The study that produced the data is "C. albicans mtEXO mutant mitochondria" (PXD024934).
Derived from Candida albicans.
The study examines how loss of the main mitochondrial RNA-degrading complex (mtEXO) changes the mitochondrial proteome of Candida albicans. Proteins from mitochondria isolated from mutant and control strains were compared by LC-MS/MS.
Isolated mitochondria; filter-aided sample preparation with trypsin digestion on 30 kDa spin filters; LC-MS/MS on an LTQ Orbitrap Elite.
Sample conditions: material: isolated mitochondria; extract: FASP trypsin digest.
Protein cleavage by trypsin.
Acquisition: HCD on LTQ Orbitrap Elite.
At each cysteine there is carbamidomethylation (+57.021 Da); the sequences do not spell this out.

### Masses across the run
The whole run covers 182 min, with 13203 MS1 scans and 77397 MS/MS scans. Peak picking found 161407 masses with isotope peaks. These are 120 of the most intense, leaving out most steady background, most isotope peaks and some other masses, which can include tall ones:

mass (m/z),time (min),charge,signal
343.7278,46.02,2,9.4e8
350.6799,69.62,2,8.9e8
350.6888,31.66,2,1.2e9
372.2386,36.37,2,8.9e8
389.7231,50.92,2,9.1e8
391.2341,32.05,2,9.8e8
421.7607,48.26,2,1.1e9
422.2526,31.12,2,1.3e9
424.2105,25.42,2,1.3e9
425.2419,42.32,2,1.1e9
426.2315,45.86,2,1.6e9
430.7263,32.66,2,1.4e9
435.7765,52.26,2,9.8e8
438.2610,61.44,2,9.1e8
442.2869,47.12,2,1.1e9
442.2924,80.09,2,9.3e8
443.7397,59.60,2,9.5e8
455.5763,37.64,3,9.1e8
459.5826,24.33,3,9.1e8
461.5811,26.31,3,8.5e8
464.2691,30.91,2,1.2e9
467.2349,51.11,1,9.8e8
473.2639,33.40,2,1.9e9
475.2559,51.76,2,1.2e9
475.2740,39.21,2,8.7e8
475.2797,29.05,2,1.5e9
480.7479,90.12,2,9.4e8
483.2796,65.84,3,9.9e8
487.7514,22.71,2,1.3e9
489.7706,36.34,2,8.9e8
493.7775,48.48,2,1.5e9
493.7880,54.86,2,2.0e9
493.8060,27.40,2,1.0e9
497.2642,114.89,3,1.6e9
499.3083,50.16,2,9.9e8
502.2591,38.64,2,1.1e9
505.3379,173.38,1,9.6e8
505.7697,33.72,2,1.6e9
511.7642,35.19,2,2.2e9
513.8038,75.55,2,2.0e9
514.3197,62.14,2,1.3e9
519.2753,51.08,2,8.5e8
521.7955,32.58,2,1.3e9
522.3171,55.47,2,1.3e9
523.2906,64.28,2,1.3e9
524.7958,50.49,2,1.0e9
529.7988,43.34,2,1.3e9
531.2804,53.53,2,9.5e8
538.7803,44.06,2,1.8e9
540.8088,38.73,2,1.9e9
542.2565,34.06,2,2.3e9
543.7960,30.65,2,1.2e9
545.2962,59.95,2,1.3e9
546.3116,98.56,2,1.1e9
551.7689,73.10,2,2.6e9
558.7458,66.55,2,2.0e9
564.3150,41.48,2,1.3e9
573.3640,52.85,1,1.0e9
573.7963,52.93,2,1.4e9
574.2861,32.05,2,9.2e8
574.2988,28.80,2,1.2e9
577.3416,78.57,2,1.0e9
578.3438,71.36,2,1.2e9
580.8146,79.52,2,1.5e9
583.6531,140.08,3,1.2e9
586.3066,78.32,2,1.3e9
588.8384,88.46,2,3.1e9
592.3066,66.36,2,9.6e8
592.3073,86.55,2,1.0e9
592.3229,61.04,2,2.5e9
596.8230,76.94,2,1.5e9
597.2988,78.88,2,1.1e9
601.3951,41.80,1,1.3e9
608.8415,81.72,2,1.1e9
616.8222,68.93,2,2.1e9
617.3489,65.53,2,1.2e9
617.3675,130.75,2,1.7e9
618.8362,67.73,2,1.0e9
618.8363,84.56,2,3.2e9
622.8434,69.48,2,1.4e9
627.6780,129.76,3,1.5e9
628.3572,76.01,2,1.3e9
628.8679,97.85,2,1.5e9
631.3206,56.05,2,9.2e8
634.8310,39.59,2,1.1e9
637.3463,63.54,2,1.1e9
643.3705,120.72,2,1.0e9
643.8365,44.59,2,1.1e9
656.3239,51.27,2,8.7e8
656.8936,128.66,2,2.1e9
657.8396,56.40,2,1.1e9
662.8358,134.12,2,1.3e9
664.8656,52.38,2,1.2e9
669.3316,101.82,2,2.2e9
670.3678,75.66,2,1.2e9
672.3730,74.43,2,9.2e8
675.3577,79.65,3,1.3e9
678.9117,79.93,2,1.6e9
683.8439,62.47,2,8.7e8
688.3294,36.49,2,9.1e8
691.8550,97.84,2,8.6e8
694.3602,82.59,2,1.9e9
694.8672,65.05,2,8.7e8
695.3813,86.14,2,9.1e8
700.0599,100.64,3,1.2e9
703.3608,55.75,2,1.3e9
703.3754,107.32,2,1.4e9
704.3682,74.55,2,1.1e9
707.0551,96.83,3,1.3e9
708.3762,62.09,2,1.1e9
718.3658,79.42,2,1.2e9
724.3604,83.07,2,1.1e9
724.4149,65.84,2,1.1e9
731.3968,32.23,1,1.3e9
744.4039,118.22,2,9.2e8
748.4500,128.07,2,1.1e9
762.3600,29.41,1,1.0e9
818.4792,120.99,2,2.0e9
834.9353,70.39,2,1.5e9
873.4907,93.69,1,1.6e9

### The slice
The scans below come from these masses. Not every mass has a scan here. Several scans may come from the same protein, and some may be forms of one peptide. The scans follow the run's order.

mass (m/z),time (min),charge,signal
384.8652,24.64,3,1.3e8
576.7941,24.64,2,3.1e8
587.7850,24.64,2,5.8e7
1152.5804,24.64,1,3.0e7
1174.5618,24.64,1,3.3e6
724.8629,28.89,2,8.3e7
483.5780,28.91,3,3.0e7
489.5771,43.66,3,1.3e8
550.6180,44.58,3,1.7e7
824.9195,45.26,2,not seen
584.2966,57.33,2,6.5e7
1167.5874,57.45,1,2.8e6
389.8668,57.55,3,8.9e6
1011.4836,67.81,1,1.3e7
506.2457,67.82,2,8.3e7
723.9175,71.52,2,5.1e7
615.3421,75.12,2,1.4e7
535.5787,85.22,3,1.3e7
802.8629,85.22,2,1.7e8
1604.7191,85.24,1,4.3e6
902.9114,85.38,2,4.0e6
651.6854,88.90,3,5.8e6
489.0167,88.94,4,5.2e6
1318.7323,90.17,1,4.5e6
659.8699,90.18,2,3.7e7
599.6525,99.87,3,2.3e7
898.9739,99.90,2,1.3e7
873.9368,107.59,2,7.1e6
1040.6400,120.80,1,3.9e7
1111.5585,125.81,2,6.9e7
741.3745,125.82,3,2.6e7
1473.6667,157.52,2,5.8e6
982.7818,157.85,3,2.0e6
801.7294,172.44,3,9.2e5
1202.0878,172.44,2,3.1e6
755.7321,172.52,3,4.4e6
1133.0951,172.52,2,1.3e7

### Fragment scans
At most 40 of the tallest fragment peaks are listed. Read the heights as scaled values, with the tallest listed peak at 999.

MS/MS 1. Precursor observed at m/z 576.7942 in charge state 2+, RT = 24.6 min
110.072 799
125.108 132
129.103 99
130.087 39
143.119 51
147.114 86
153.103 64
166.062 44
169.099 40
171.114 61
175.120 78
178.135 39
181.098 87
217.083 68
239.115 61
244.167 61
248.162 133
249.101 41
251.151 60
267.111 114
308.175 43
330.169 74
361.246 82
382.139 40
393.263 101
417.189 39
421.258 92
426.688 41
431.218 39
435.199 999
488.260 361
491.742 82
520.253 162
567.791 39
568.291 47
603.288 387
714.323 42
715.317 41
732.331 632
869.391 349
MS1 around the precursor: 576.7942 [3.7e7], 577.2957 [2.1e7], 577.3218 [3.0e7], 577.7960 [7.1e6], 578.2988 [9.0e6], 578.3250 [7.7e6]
Best hit: LGIHEDAQNR (confident)
Peak labels: 435.20 -> y7 2+; 110.07 -> immonium H; 732.33 -> y6; 603.29 -> y5; 488.26 -> y4; 869.39 -> y7; 520.25 -> y9 2+; 267.11 -> internal HE; 393.26 -> a4; 421.26 -> b4; 491.74 -> y8 2+; 175.12 -> y1; 153.10 -> b2-H2O; 171.11 -> b2; 239.12 -> internal HE-CO; 251.15 -> internal IH; 143.12 -> a2; 568.29 -> parent-H2O 2+ M+1; 308.18 -> internal GIH; 714.32 -> y6-H2O; 249.10 -> internal HE-H2O; 426.69 -> y7-NH3 2+; 382.14 -> internal HED; 567.79 -> parent-H2O 2+

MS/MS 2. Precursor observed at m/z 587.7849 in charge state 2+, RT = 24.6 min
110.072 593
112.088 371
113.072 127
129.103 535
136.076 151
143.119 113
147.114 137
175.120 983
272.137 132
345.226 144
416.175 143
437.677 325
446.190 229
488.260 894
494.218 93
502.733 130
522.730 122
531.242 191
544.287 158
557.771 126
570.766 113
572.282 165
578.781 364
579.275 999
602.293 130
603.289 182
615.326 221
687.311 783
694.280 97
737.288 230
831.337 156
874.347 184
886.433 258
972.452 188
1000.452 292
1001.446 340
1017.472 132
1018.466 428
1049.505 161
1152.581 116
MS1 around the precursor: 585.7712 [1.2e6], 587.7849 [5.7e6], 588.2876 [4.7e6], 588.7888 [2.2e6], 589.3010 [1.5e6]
Compared with scan 1, this peptide measures about 21.98 Da heavier. The peaks in common include that scan's y1, y4 and y5. Moved by the same mass, divided by the ion's charge: scan 1's y7 2+ to 446.19, y8 2+ to 502.73, y9 2+ to 531.24.
Best hit: LGIHEDAQNR with a sodium ion in place of a proton (+21.982 Da) (unlocalised) (probable)
Peak labels: 579.28 -> parent-NH3 2+; 175.12 -> y1; 488.26 -> y4; 687.31 -> b6; 110.07 -> immonium H; 112.09 -> immonium R-NH3; 578.78 -> parent-H2O 2+; 437.68 -> y7-NH3 2+; 1000.45 -> b9; 737.29 -> y6-NH3; 446.19 -> y7 2+; 531.24 -> y9 2+; 972.45 -> a9; 874.35 -> y7-NH3; 603.29 -> y5; 572.28 -> b5; 544.29 -> a5; 272.14 -> y2-NH3; 502.73 -> y8 2+; 522.73 -> y9-NH3 2+; 143.12 -> a2; 494.22 -> y8-NH3 2+

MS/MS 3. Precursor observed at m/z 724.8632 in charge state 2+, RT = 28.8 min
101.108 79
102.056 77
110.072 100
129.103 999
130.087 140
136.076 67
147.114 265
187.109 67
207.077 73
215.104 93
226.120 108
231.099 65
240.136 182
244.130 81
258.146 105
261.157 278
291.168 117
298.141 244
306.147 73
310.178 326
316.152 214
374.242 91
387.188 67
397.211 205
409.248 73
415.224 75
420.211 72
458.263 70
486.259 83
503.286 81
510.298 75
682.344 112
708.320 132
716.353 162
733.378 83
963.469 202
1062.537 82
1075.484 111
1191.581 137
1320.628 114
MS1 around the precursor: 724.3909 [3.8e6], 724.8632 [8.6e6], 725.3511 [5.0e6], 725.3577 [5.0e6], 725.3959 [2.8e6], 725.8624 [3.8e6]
Best hit: KEEVTETEELNK (confident)
Peak labels: 129.10 -> y1-H2O; 261.16 -> y2; 147.11 -> y1; 963.47 -> y8; 240.14 -> b2-H2O; 716.35 -> b6; 130.09 -> y1-NH3; 1191.58 -> y10; 1320.63 -> y11; 1075.48 -> b9; 258.15 -> b2; 374.24 -> y3; 486.26 -> b4; 733.38 -> y6; 1062.54 -> y9; 244.13 -> y2-NH3; 503.29 -> y4; 101.11 -> a1; 102.06 -> immonium E; 458.26 -> a4; 387.19 -> b3; 231.10 -> internal TE

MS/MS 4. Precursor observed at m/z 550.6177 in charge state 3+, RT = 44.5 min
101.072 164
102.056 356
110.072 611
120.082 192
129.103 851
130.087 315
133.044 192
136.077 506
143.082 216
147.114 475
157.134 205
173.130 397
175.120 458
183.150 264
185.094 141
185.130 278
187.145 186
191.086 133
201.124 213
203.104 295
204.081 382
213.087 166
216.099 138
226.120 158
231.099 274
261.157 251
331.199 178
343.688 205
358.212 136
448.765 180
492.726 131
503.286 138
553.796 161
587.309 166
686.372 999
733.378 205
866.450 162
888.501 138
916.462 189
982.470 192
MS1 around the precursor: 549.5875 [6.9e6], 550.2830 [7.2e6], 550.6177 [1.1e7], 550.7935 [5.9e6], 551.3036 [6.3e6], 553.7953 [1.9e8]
Best hit: TVKEEVTETEELNK isolated at M+1 (confident)
Peak labels: 686.37 -> b6; 129.10 -> y1-H2O; 147.11 -> y1; 173.13 -> a2; 102.06 -> immonium E; 130.09 -> y1-NH3; 261.16 -> y2; 201.12 -> b2; 343.69 -> b6 2+; 733.38 -> y6; 916.46 -> b8; 587.31 -> b5; 503.29 -> y4

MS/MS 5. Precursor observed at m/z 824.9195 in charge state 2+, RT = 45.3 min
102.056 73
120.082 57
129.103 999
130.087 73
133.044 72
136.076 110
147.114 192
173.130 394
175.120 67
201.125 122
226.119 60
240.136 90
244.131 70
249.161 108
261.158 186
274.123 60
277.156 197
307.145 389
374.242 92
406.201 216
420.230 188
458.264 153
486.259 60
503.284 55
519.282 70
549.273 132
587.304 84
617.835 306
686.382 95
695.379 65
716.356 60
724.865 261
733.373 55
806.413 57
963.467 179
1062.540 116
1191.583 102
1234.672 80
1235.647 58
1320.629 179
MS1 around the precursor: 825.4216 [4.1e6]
Against scan 3, this peptide measures about 200.11 Da heavier. The peaks in common include that scan's y2, y3, y4, y6, y8, y9, y10 and y11. Shifted by that mass: scan 3's b2 to 458.26 (b4 here), b3 to 587.30 (b5 here), b4 to 686.38 (b6 here).
Best hit: TVKEEVTETEELNK (confident)
Peak labels: 129.10 -> y1-H2O; 173.13 -> a2; 724.87 -> y12 2+; 147.11 -> y1; 261.16 -> y2; 963.47 -> y8; 1320.63 -> y11; 458.26 -> b4; 201.13 -> b2; 1062.54 -> y9; 1191.58 -> y10; 686.38 -> b6; 374.24 -> y3; 587.30 -> b5; 102.06 -> immonium E; 130.09 -> y1-NH3; 244.13 -> y2-NH3; 716.36 -> y6-NH3; 486.26 -> y4-NH3; 503.28 -> y4; 733.37 -> y6

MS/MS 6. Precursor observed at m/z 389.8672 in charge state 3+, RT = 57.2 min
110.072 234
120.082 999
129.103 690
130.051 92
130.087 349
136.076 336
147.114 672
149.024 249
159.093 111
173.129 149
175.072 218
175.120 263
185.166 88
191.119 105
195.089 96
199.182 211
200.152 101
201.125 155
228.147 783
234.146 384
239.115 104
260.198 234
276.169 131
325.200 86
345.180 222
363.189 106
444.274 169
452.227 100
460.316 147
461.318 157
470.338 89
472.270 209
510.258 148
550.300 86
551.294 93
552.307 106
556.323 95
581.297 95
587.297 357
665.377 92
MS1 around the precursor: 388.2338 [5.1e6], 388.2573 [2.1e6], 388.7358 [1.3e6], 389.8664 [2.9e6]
Best hit: RAPFDAFESK (confident)
Peak labels: 120.08 -> immonium F; 228.15 -> b2; 129.10 -> y1-H2O; 147.11 -> y1; 234.15 -> y2; 587.30 -> b5; 130.09 -> y1-NH3; 345.18 -> y3-H2O; 472.27 -> b4; 444.27 -> a4; 510.26 -> y4; 363.19 -> y3; 200.15 -> a2; 581.30 -> y5; 325.20 -> b3

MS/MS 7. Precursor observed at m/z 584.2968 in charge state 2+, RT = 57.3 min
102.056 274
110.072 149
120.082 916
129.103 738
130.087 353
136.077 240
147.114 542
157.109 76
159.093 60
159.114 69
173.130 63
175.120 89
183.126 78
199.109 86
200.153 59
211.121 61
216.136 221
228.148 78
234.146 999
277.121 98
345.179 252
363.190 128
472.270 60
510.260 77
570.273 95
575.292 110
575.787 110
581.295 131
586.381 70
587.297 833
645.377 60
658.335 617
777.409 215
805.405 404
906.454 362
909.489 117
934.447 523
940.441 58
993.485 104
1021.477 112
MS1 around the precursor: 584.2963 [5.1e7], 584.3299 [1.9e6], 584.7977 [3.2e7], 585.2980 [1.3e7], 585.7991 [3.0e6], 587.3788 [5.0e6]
The same neutral mass as scan 6, in a different charge state and at about the same time. Recurring here: that scan's b2, b4, b5, y1, y2, y3, y4 and y5.
Best hit: RAPFDAFESK (confident)
Peak labels: 234.15 -> y2; 120.08 -> immonium F; 587.30 -> b5; 129.10 -> y1-H2O; 658.34 -> b6; 147.11 -> y1; 934.45 -> b8; 805.41 -> b7; 906.45 -> a8; 130.09 -> y1-NH3; 102.06 -> immonium E; 345.18 -> y3-H2O; 216.14 -> y2-H2O; 777.41 -> a7; 581.30 -> y5; 363.19 -> y3; 1021.48 -> b9; 575.79 -> parent-NH3 2+; 575.29 -> parent-H2O 2+; 993.49 -> a9; 277.12 -> internal FE; 570.27 -> b5-NH3; 228.15 -> b2; 510.26 -> y4; 211.12 -> b2-NH3; 472.27 -> b4; 200.15 -> a2; 940.44 -> y8

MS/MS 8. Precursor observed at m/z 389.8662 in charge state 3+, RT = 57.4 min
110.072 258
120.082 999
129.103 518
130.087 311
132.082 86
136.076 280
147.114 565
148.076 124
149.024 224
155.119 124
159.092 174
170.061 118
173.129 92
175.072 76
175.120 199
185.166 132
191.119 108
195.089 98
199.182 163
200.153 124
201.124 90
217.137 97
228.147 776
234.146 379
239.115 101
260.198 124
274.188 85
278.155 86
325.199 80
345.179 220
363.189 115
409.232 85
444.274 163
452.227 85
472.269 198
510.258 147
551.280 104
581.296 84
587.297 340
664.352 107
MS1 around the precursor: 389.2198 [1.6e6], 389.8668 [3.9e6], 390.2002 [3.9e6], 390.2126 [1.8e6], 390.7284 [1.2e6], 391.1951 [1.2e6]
The same neutral mass as scan 7, at another charge and at about the same time. Shared peaks include that scan's b2, b4, b5, y1, y2, y3, y4 and y5.
Best hit: RAPFDAFESK (confident)
Peak labels: 120.08 -> immonium F; 228.15 -> b2; 147.11 -> y1; 129.10 -> y1-H2O; 234.15 -> y2; 587.30 -> b5; 130.09 -> y1-NH3; 345.18 -> y3-H2O; 472.27 -> b4; 444.27 -> a4; 510.26 -> y4; 200.15 -> a2; 363.19 -> y3; 581.30 -> y5; 325.20 -> b3

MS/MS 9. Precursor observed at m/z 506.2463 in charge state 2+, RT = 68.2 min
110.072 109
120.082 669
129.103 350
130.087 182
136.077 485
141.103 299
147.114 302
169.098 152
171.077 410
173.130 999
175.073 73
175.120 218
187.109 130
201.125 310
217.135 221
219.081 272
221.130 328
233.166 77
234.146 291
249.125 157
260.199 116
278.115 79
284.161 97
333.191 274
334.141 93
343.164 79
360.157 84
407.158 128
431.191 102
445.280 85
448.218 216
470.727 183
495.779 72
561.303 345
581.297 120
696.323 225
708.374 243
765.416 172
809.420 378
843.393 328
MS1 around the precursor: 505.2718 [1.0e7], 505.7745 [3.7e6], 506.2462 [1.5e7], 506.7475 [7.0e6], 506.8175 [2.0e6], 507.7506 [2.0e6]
Compared with scan 8, the neutral mass is about 156.10 Da lighter. Shared peaks include scan 8's y1, y2 and y5. Shifted by that mass: scan 8's b3 to 169.10 (b2 here), b5 to 431.19 (b4 here).
Best hit: APFDAFESK (confident)
Peak labels: 120.08 -> immonium F; 129.10 -> y1-H2O; 843.39 -> y7; 147.11 -> y1; 141.10 -> a2; 234.15 -> y2; 696.32 -> y6; 470.73 -> y8 2+; 130.09 -> y1-NH3; 169.10 -> b2; 581.30 -> y5; 431.19 -> b4; 334.14 -> internal FDA; 360.16 -> internal PFD
Probably co-isolated: SLTFIDSAR [z=2] - 175.12 -> y1; 201.13 -> b2; 333.19 -> y3; 448.22 -> y4; 561.30 -> y5; 708.37 -> y6; 809.42 -> y7

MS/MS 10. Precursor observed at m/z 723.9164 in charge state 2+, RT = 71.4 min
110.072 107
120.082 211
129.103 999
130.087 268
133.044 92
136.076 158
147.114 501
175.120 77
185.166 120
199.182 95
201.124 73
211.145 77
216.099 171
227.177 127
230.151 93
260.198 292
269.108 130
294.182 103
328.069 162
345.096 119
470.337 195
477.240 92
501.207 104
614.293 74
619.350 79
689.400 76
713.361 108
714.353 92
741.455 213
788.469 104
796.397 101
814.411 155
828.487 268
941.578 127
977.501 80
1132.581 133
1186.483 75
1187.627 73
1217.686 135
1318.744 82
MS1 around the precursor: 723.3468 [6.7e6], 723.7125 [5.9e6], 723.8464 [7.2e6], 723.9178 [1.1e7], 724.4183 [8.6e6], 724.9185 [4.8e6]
Best hit: KTFEISPSSPIIK (confident)
Peak labels: 129.10 -> y1-H2O; 147.11 -> y1; 260.20 -> y2; 130.09 -> y1-NH3; 828.49 -> y8; 741.46 -> y7; 120.08 -> immonium F; 470.34 -> y4; 1217.69 -> y11; 941.58 -> y9; 227.18 -> internal II; 199.18 -> internal II-CO; 230.15 -> b2; 477.24 -> internal FEIS; 1318.74 -> y12; 977.50 -> b9; 619.35 -> b5; 211.15 -> internal PI; 201.12 -> internal IS; 1187.63 -> b11

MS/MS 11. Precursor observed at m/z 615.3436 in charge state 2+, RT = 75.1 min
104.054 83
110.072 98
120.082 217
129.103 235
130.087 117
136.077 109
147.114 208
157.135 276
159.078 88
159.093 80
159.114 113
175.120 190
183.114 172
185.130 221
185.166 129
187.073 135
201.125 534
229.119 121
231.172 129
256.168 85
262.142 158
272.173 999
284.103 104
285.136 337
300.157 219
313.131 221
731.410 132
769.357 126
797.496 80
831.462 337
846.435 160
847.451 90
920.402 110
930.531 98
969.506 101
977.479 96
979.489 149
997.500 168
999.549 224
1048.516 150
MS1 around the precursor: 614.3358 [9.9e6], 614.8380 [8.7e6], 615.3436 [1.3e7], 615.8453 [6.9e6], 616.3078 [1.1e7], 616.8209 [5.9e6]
Best hit: ADLVNN(deam)LGTIAK (possible) / ADLVN(deam)NLGTIAK (unlikely)
Peak labels for the leading candidate: 201.13 -> y2-NH3; 831.46 -> y8; 129.10 -> y1-H2O; 300.16 -> b3; 147.11 -> y1; 187.07 -> b2; 130.09 -> y1-NH3; 930.53 -> y9; 159.08 -> a2

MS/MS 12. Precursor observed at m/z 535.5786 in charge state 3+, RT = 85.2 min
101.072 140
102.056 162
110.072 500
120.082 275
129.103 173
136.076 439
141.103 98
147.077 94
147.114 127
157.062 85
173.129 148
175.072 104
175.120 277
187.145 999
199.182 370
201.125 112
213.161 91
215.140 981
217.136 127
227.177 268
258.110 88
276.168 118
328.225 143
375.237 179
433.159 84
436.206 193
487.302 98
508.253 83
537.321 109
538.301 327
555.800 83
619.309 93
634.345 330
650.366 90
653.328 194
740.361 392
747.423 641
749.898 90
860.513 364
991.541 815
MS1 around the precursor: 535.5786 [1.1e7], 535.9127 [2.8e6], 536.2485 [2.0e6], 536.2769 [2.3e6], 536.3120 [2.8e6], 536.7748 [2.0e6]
Best hit: SSEEMTSLSDYVTR (confident)
Peak labels: 136.08 -> immonium Y; 740.36 -> y6; 538.30 -> y4; 175.12 -> y1; 653.33 -> y5; 375.24 -> y3; 102.06 -> immonium E; 276.17 -> y2; 175.07 -> b2; 147.08 -> a2; 157.06 -> b2-H2O; 433.16 -> b4

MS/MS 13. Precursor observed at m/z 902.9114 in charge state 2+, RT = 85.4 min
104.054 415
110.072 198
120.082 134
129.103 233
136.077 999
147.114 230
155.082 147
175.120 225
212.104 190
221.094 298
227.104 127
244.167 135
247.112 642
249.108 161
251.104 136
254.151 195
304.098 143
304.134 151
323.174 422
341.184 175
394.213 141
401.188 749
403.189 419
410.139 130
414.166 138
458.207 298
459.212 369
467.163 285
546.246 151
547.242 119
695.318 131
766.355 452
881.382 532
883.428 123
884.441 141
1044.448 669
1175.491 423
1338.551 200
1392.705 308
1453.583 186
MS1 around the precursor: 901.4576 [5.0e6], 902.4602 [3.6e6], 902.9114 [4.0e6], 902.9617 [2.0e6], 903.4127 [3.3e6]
Best hit: NPSDITQDEYNAFYK (possible)
Peak labels: 136.08 -> immonium Y; 459.21 -> y7-NH3 2+; 129.10 -> y1-H2O; 147.11 -> y1; 212.10 -> b2; 414.17 -> b4; 120.08 -> immonium F

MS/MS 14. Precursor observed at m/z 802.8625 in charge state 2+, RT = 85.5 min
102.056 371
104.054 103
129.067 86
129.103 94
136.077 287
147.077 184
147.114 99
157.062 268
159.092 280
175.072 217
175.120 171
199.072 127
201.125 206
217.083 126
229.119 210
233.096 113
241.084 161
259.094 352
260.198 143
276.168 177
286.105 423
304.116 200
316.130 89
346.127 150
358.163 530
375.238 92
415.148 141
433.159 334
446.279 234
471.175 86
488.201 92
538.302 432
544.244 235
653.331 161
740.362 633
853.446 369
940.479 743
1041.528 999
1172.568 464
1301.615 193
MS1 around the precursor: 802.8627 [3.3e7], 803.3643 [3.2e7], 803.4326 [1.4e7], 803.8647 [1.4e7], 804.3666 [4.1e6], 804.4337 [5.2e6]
Same neutral mass as scan 12, in a different charge state and at about the same time. Recurring here: scan 12's b2, b4, y1, y2, y3, y4, y5 and y6.
Best hit: SSEEMTSLSDYVTR (confident)
Peak labels: 1041.53 -> y9; 940.48 -> y8; 740.36 -> y6; 1172.57 -> y10; 538.30 -> y4; 286.11 -> b3-H2O; 102.06 -> immonium E; 853.45 -> y7; 259.09 -> internal EE; 433.16 -> b4; 136.08 -> immonium Y; 157.06 -> b2-H2O; 175.07 -> b2; 201.13 -> internal SL; 304.12 -> b3; 1301.62 -> y11; 147.08 -> a2; 276.17 -> y2; 175.12 -> y1; 241.08 -> internal EE-H2O; 653.33 -> y5; 346.13 -> internal SEE; 415.15 -> b4-H2O; 199.07 -> internal SE-H2O; 217.08 -> internal SE; 233.10 -> internal MT; 104.05 -> immonium M; 375.24 -> y3

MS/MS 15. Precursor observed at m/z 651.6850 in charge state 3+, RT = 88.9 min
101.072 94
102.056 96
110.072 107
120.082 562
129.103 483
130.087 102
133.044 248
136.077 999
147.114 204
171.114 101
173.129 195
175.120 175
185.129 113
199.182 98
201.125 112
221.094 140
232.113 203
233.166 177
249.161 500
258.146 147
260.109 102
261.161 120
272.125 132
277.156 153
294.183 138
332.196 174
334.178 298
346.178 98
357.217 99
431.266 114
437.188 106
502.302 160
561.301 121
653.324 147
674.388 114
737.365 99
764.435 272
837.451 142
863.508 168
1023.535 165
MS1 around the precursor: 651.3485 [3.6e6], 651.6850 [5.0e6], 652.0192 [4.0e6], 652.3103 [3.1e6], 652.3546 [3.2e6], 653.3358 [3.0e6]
Best hit: LFLKEDQLEYLEEKR (probable)
Peak labels: 136.08 -> immonium Y; 120.08 -> immonium F; 233.17 -> a2; 175.12 -> y1; 653.32 -> y10-NH3 2+; 837.45 -> y6; 561.30 -> y4; 261.16 -> b2; 674.39 -> y5; 102.06 -> immonium E; 101.07 -> immonium Q
Probably co-isolated: LYCVYVAVGQK [z=2] - 147.11 -> y1; 277.16 -> b2; 332.20 -> y3; 431.27 -> y4; 437.19 -> b3; 502.30 -> y5; 764.44 -> y7; 863.51 -> y8; 1023.54 -> y9

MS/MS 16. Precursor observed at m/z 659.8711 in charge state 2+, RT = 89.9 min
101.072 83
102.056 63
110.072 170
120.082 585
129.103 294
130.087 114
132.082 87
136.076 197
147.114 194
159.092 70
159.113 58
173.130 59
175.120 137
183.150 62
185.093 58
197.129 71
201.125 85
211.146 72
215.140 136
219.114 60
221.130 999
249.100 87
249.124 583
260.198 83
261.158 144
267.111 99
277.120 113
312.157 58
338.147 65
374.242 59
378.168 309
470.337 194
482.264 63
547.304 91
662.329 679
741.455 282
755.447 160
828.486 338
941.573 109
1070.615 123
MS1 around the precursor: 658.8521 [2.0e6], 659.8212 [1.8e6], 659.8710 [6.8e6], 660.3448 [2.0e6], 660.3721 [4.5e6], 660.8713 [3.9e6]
Against scan 10, the neutral mass is about 128.09 Da lighter. Shared peaks include scan 10's y1, y2, y4, y7, y8 and y9.
Best hit: TFEISPSSPIIK (confident)
Peak labels: 221.13 -> a2; 120.08 -> immonium F; 249.12 -> b2; 828.49 -> y8; 378.17 -> b3; 129.10 -> y1-H2O; 741.46 -> y7; 147.11 -> y1; 470.34 -> y4; 1070.62 -> y10; 130.09 -> y1-NH3; 277.12 -> internal FE; 941.57 -> y9; 201.13 -> internal IS; 260.20 -> y2; 211.15 -> internal PI; 102.06 -> immonium E; 482.26 -> internal PSSPI; 183.15 -> internal PI-CO; 173.13 -> internal IS-CO; 185.09 -> internal SP

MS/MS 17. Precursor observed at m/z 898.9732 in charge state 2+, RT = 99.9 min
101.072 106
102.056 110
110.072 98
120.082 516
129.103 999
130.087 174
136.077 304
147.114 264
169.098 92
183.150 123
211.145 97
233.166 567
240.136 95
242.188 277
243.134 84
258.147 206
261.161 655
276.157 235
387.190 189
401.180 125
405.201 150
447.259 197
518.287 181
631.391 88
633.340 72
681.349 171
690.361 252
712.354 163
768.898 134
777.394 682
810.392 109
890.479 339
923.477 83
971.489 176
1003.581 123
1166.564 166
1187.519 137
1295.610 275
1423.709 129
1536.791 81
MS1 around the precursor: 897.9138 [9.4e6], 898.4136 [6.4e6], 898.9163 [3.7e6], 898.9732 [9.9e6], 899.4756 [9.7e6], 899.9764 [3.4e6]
Relative to scan 15, this peptide measures about 156.10 Da lighter. Recurring here: that scan's b2. Moved by the same mass: scan 15's y4 to 405.20 (y3 here), y5 to 518.29 (y4 here), y6 to 681.35 (y5 here).
Best hit: LFLKEDQLEYLEEK (confident)
Peak labels: 129.10 -> y1-H2O; 261.16 -> b2; 233.17 -> a2; 120.08 -> immonium F; 136.08 -> immonium Y; 242.19 -> internal LK; 1295.61 -> y10; 147.11 -> y1; 276.16 -> y2; 258.15 -> y2-H2O; 387.19 -> y3-H2O; 518.29 -> y4; 130.09 -> y1-NH3; 681.35 -> y5; 1166.56 -> y9; 712.35 -> y11 2+; 405.20 -> y3; 768.90 -> y12 2+; 1423.71 -> y11; 102.06 -> immonium E; 810.39 -> y6; 101.07 -> immonium Q; 631.39 -> b5; 243.13 -> internal LE; 923.48 -> y7; 1536.79 -> y12

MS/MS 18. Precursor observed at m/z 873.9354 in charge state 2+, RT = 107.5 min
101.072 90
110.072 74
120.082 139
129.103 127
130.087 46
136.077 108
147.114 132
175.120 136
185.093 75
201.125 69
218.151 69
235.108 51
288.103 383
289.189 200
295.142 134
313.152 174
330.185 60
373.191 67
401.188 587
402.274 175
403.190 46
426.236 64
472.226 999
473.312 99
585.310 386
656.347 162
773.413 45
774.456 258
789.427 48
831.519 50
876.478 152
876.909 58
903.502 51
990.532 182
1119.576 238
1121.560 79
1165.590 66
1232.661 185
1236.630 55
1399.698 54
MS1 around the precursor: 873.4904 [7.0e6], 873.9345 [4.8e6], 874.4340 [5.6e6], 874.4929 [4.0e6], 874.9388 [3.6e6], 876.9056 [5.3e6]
Best hit: SDPSQLESEPELFIR (probable)
Peak labels: 774.46 -> y6; 1119.58 -> y9; 1232.66 -> y10; 990.53 -> y8; 120.08 -> immonium F; 175.12 -> y1; 101.07 -> immonium Q; 903.50 -> y7

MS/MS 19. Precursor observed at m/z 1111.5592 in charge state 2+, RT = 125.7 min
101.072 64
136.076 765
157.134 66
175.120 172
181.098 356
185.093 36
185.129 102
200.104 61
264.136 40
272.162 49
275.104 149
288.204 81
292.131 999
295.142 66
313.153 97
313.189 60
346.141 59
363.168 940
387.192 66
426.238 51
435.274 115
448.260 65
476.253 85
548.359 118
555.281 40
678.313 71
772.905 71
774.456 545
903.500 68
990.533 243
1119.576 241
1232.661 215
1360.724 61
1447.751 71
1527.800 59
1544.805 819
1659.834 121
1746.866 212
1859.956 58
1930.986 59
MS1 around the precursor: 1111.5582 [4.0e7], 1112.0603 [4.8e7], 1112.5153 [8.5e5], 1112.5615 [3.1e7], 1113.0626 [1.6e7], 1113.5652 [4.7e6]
Against scan 18, the neutral mass is about 475.25 Da heavier. The peaks in common include scan 18's y1, y6, y7, y8, y9 and y10.
Best hit: YQALSDPSQLESEPELFIR (confident)
Peak labels: 292.13 -> b2; 363.17 -> b3; 1544.81 -> y13; 136.08 -> immonium Y; 774.46 -> y6; 990.53 -> y8; 1119.58 -> y9; 1232.66 -> y10; 1746.87 -> y15; 175.12 -> y1; 275.10 -> b2-NH3; 1659.83 -> y14; 548.36 -> y4; 435.27 -> y3; 185.13 -> internal AL; 313.15 -> internal PSQ; 476.25 -> b4; 288.20 -> y2; 772.91 -> y13 2+; 678.31 -> b6; 1447.75 -> y12; 903.50 -> y7; 157.13 -> internal AL-CO; 295.14 -> internal PSQ-H2O; 387.19 -> internal ALSD; 448.26 -> a4; 101.07 -> immonium Q; 1360.72 -> y11; 200.10 -> internal QA; 313.19 -> internal QAL; 346.14 -> b3-NH3; 1930.99 -> y17; 1859.96 -> y16; 426.24 -> internal PSQL; 272.16 -> internal ALS; 555.28 -> internal PSQLE; 264.14 -> a2; 185.09 -> internal PS

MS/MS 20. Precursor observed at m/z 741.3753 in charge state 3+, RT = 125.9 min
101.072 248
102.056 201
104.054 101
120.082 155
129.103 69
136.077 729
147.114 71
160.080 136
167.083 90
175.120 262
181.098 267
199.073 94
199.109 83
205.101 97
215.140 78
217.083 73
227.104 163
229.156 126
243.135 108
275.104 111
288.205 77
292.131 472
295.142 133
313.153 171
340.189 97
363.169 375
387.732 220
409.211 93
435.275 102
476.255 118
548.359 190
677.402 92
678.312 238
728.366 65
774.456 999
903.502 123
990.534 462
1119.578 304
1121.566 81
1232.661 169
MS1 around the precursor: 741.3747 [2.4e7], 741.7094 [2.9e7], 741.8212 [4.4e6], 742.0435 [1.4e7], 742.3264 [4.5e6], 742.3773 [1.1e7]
Same neutral mass as scan 19, at another charge and at about the same time. The peaks in common include that scan's y2, y3, y4, y6, y7, y8, y9 and y10.
Best hit: YQALSDPSQLESEPELFIR (confident)
Peak labels: 774.46 -> y6; 136.08 -> immonium Y; 292.13 -> b2; 990.53 -> y8; 363.17 -> b3; 1119.58 -> y9; 175.12 -> y1; 101.07 -> immonium Q; 678.31 -> b6; 387.73 -> y6 2+; 102.06 -> immonium E; 548.36 -> y4; 313.15 -> internal PSQ; 1232.66 -> y10; 227.10 -> internal EP; 120.08 -> immonium F; 295.14 -> internal PSQ-H2O; 903.50 -> y7; 476.26 -> b4; 275.10 -> b2-NH3; 243.14 -> internal LE; 435.28 -> y3; 340.19 -> internal PEL; 199.07 -> internal ES-H2O; 677.40 -> y5; 199.11 -> internal EP-CO; 215.14 -> internal LE-CO; 288.21 -> y2; 217.08 -> internal ES

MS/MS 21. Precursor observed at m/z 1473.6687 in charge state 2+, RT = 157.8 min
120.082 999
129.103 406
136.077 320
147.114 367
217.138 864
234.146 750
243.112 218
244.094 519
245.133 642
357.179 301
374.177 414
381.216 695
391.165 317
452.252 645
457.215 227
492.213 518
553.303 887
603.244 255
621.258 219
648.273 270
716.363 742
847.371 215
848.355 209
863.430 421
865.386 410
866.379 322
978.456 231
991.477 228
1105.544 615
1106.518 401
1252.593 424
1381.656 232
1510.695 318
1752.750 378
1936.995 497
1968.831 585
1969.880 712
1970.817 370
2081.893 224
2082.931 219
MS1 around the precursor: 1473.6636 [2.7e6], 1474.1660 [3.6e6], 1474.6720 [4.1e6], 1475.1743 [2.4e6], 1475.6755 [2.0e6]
Best hit: MIETFNEISEDQEQFNQFYTAFSK (confident)
Peak labels: 120.08 -> immonium F; 553.30 -> y5; 217.14 -> a2; 234.15 -> y2; 716.36 -> y6; 381.22 -> y3; 452.25 -> y4; 245.13 -> b2; 1105.54 -> y9; 1968.83 -> y16; 244.09 -> internal NE; 492.21 -> internal ETFN; 1252.59 -> y10; 863.43 -> y7; 374.18 -> b3; 865.39 -> b7; 129.10 -> y1-H2O; 147.11 -> y1; 136.08 -> immonium Y; 391.17 -> internal FNE; 357.18 -> internal NEI; 978.46 -> b8; 991.48 -> y8; 457.22 -> b4-H2O; 243.11 -> internal NQ; 847.37 -> b7-H2O; 848.36 -> b7-NH3

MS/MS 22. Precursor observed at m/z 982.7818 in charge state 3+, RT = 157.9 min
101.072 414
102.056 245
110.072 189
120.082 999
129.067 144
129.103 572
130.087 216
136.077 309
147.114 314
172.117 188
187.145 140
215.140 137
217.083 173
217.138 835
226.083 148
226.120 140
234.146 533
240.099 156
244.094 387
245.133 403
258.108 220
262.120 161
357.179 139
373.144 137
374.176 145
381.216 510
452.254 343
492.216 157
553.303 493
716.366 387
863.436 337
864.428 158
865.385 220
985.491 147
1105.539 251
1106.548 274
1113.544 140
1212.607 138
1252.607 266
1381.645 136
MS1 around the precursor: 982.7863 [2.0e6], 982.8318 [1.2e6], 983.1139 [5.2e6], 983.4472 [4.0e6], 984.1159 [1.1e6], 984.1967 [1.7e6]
Same neutral mass as scan 21, at another charge and at about the same time. The peaks in common include that scan's y2, y3, y4, y5, y6, y7, y9 and y10.
Best hit: MIETFNEISEDQEQFNQFYTAFSK (confident)
Peak labels: 120.08 -> immonium F; 217.14 -> a2; 129.10 -> y1-H2O; 234.15 -> y2; 381.22 -> y3; 553.30 -> y5; 101.07 -> immonium Q; 245.13 -> b2; 244.09 -> internal NE; 716.37 -> y6; 452.25 -> y4; 863.44 -> y7; 147.11 -> y1; 136.08 -> immonium Y; 1106.55 -> y9 M+1; 1252.61 -> y10; 1105.54 -> y9; 102.06 -> immonium E; 865.39 -> b7; 258.11 -> internal QE; 130.09 -> y1-NH3; 217.08 -> internal SE; 262.12 -> internal FN; 492.22 -> internal ETFN; 240.10 -> internal QE-H2O; 226.08 -> internal NE-H2O; 374.18 -> b3; 357.18 -> internal NEI

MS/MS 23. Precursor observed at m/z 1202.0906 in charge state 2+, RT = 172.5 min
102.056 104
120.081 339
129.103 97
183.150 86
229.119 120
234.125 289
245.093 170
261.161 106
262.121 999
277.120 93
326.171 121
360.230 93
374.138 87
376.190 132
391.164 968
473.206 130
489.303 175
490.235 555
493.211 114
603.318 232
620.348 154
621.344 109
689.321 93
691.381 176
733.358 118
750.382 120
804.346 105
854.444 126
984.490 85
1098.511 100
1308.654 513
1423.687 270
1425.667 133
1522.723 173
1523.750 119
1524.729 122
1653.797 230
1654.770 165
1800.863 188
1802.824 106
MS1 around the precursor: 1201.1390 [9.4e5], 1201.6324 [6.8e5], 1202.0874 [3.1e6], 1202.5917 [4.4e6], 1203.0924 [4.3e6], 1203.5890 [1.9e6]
Best hit: NFEVLFMVDPIDEYAMTQLK (confident)
Peak labels: 262.12 -> b2; 391.16 -> b3; 490.24 -> b4; 1308.65 -> y11; 120.08 -> immonium F; 234.13 -> a2; 1423.69 -> y12; 603.32 -> b5; 1653.80 -> y14; 1800.86 -> y15; 691.38 -> y6; 489.30 -> y4; 245.09 -> b2-NH3; 620.35 -> y5; 376.19 -> internal FEV; 473.21 -> b4-NH3; 854.44 -> y7; 326.17 -> internal DPI; 229.12 -> internal EV; 750.38 -> b6; 733.36 -> b6-NH3; 493.21 -> internal FMVD; 261.16 -> internal LF; 102.06 -> immonium E; 1098.51 -> y9; 129.10 -> y1-H2O; 360.23 -> internal VLF; 277.12 -> internal FE; 689.32 -> internal PIDEYA; 374.14 -> b3-NH3

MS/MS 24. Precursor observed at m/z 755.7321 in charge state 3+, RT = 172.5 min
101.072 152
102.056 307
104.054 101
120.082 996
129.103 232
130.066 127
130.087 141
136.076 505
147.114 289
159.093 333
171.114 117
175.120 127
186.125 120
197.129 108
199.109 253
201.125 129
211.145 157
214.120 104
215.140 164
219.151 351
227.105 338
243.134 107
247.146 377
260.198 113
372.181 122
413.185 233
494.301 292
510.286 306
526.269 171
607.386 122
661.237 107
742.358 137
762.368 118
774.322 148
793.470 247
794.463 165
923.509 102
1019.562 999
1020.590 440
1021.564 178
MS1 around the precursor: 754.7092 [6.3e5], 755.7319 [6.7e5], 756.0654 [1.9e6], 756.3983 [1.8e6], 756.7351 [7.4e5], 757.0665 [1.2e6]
Best hit: VFITDDAEELIPEWLSFIK (probable)
Peak labels: 1019.56 -> y8; 120.08 -> immonium F; 247.15 -> b2; 219.15 -> a2; 227.11 -> internal PE; 159.09 -> immonium W; 102.06 -> immonium E; 510.29 -> y8 2+; 494.30 -> y4; 147.11 -> y1; 199.11 -> internal PE-CO; 793.47 -> y6; 413.19 -> internal PEW; 129.10 -> y1-H2O; 526.27 -> internal IPEW; 215.14 -> internal IT; 211.15 -> internal IP; 130.09 -> y1-NH3; 201.13 -> internal LS; 372.18 -> internal EEL; 607.39 -> y5; 762.37 -> b7; 260.20 -> y2; 197.13 -> internal IT-H2O; 243.13 -> internal EL

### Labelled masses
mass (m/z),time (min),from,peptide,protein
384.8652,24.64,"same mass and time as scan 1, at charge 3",LGIHEDAQNR,HSP90
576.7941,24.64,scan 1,LGIHEDAQNR,HSP90
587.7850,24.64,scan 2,LGIHEDAQNR with a sodium ion in place of a proton (+21.982 Da); the site is not settled,HSP90
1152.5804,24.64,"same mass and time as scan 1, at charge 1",LGIHEDAQNR,HSP90
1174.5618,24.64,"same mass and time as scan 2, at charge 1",LGIHEDAQNR with a sodium ion in place of a proton (+21.982 Da); the site is not settled,HSP90
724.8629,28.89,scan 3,KEEVTETEELNK,HSP90
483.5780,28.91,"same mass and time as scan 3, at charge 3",KEEVTETEELNK,HSP90
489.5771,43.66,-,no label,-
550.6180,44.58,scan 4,TVKEEVTETEELNK isolated at M+1,HSP90
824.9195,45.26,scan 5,TVKEEVTETEELNK,HSP90
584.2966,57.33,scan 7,RAPFDAFESK,HSP90
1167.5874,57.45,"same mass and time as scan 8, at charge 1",RAPFDAFESK,HSP90
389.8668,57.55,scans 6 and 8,RAPFDAFESK,HSP90
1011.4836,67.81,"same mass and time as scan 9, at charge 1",APFDAFESK,HSP90
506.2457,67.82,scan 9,APFDAFESK,HSP90
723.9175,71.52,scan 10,KTFEISPSSPIIK,HSP90
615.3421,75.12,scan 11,ADLVNN(deam)LGTIAK (only a guess),"HSP90, if the peptide is right"
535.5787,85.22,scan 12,SSEEMTSLSDYVTR,HSP90
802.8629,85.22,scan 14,SSEEMTSLSDYVTR,HSP90
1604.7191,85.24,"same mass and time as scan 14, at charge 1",SSEEMTSLSDYVTR,HSP90
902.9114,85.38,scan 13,NPSDITQDEYNAFYK (uncertain),"HSP90, if the peptide is right"
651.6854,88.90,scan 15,LFLKEDQLEYLEEKR,HSP90
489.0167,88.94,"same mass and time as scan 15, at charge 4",LFLKEDQLEYLEEKR,HSP90
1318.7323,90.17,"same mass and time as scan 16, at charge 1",TFEISPSSPIIK,HSP90
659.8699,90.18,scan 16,TFEISPSSPIIK,HSP90
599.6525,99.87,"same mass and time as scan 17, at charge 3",LFLKEDQLEYLEEK,HSP90
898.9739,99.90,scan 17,LFLKEDQLEYLEEK,HSP90
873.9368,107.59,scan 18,SDPSQLESEPELFIR,HSP90
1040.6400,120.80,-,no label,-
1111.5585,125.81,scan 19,YQALSDPSQLESEPELFIR,HSP90
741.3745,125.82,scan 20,YQALSDPSQLESEPELFIR,HSP90
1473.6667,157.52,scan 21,MIETFNEISEDQEQFNQFYTAFSK,HSP90
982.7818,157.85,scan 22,MIETFNEISEDQEQFNQFYTAFSK,HSP90
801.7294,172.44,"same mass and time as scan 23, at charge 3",NFEVLFMVDPIDEYAMTQLK,HSP90
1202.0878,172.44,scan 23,NFEVLFMVDPIDEYAMTQLK,HSP90
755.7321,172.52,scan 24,VFITDDAEELIPEWLSFIK,HSP90
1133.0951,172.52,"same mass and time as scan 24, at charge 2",VFITDDAEELIPEWLSFIK,HSP90

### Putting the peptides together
- Scans 1, 2, 3, 4, 5, 6, 7, 8, 9, 10, 12, 14, 15, 16, 17, 18, 19, 20, 21, 22, 23 and 24: 15 peptides of Heat shock protein 90 homolog (HSP90, P46598). These scans cover residues 50-68, 178-192, 256-269, 323-332, 345-363, 397-420, 424-433, 447-460, 492-511 and 608-620 of its 707 residues. Scans 11 and 13 may belong here too.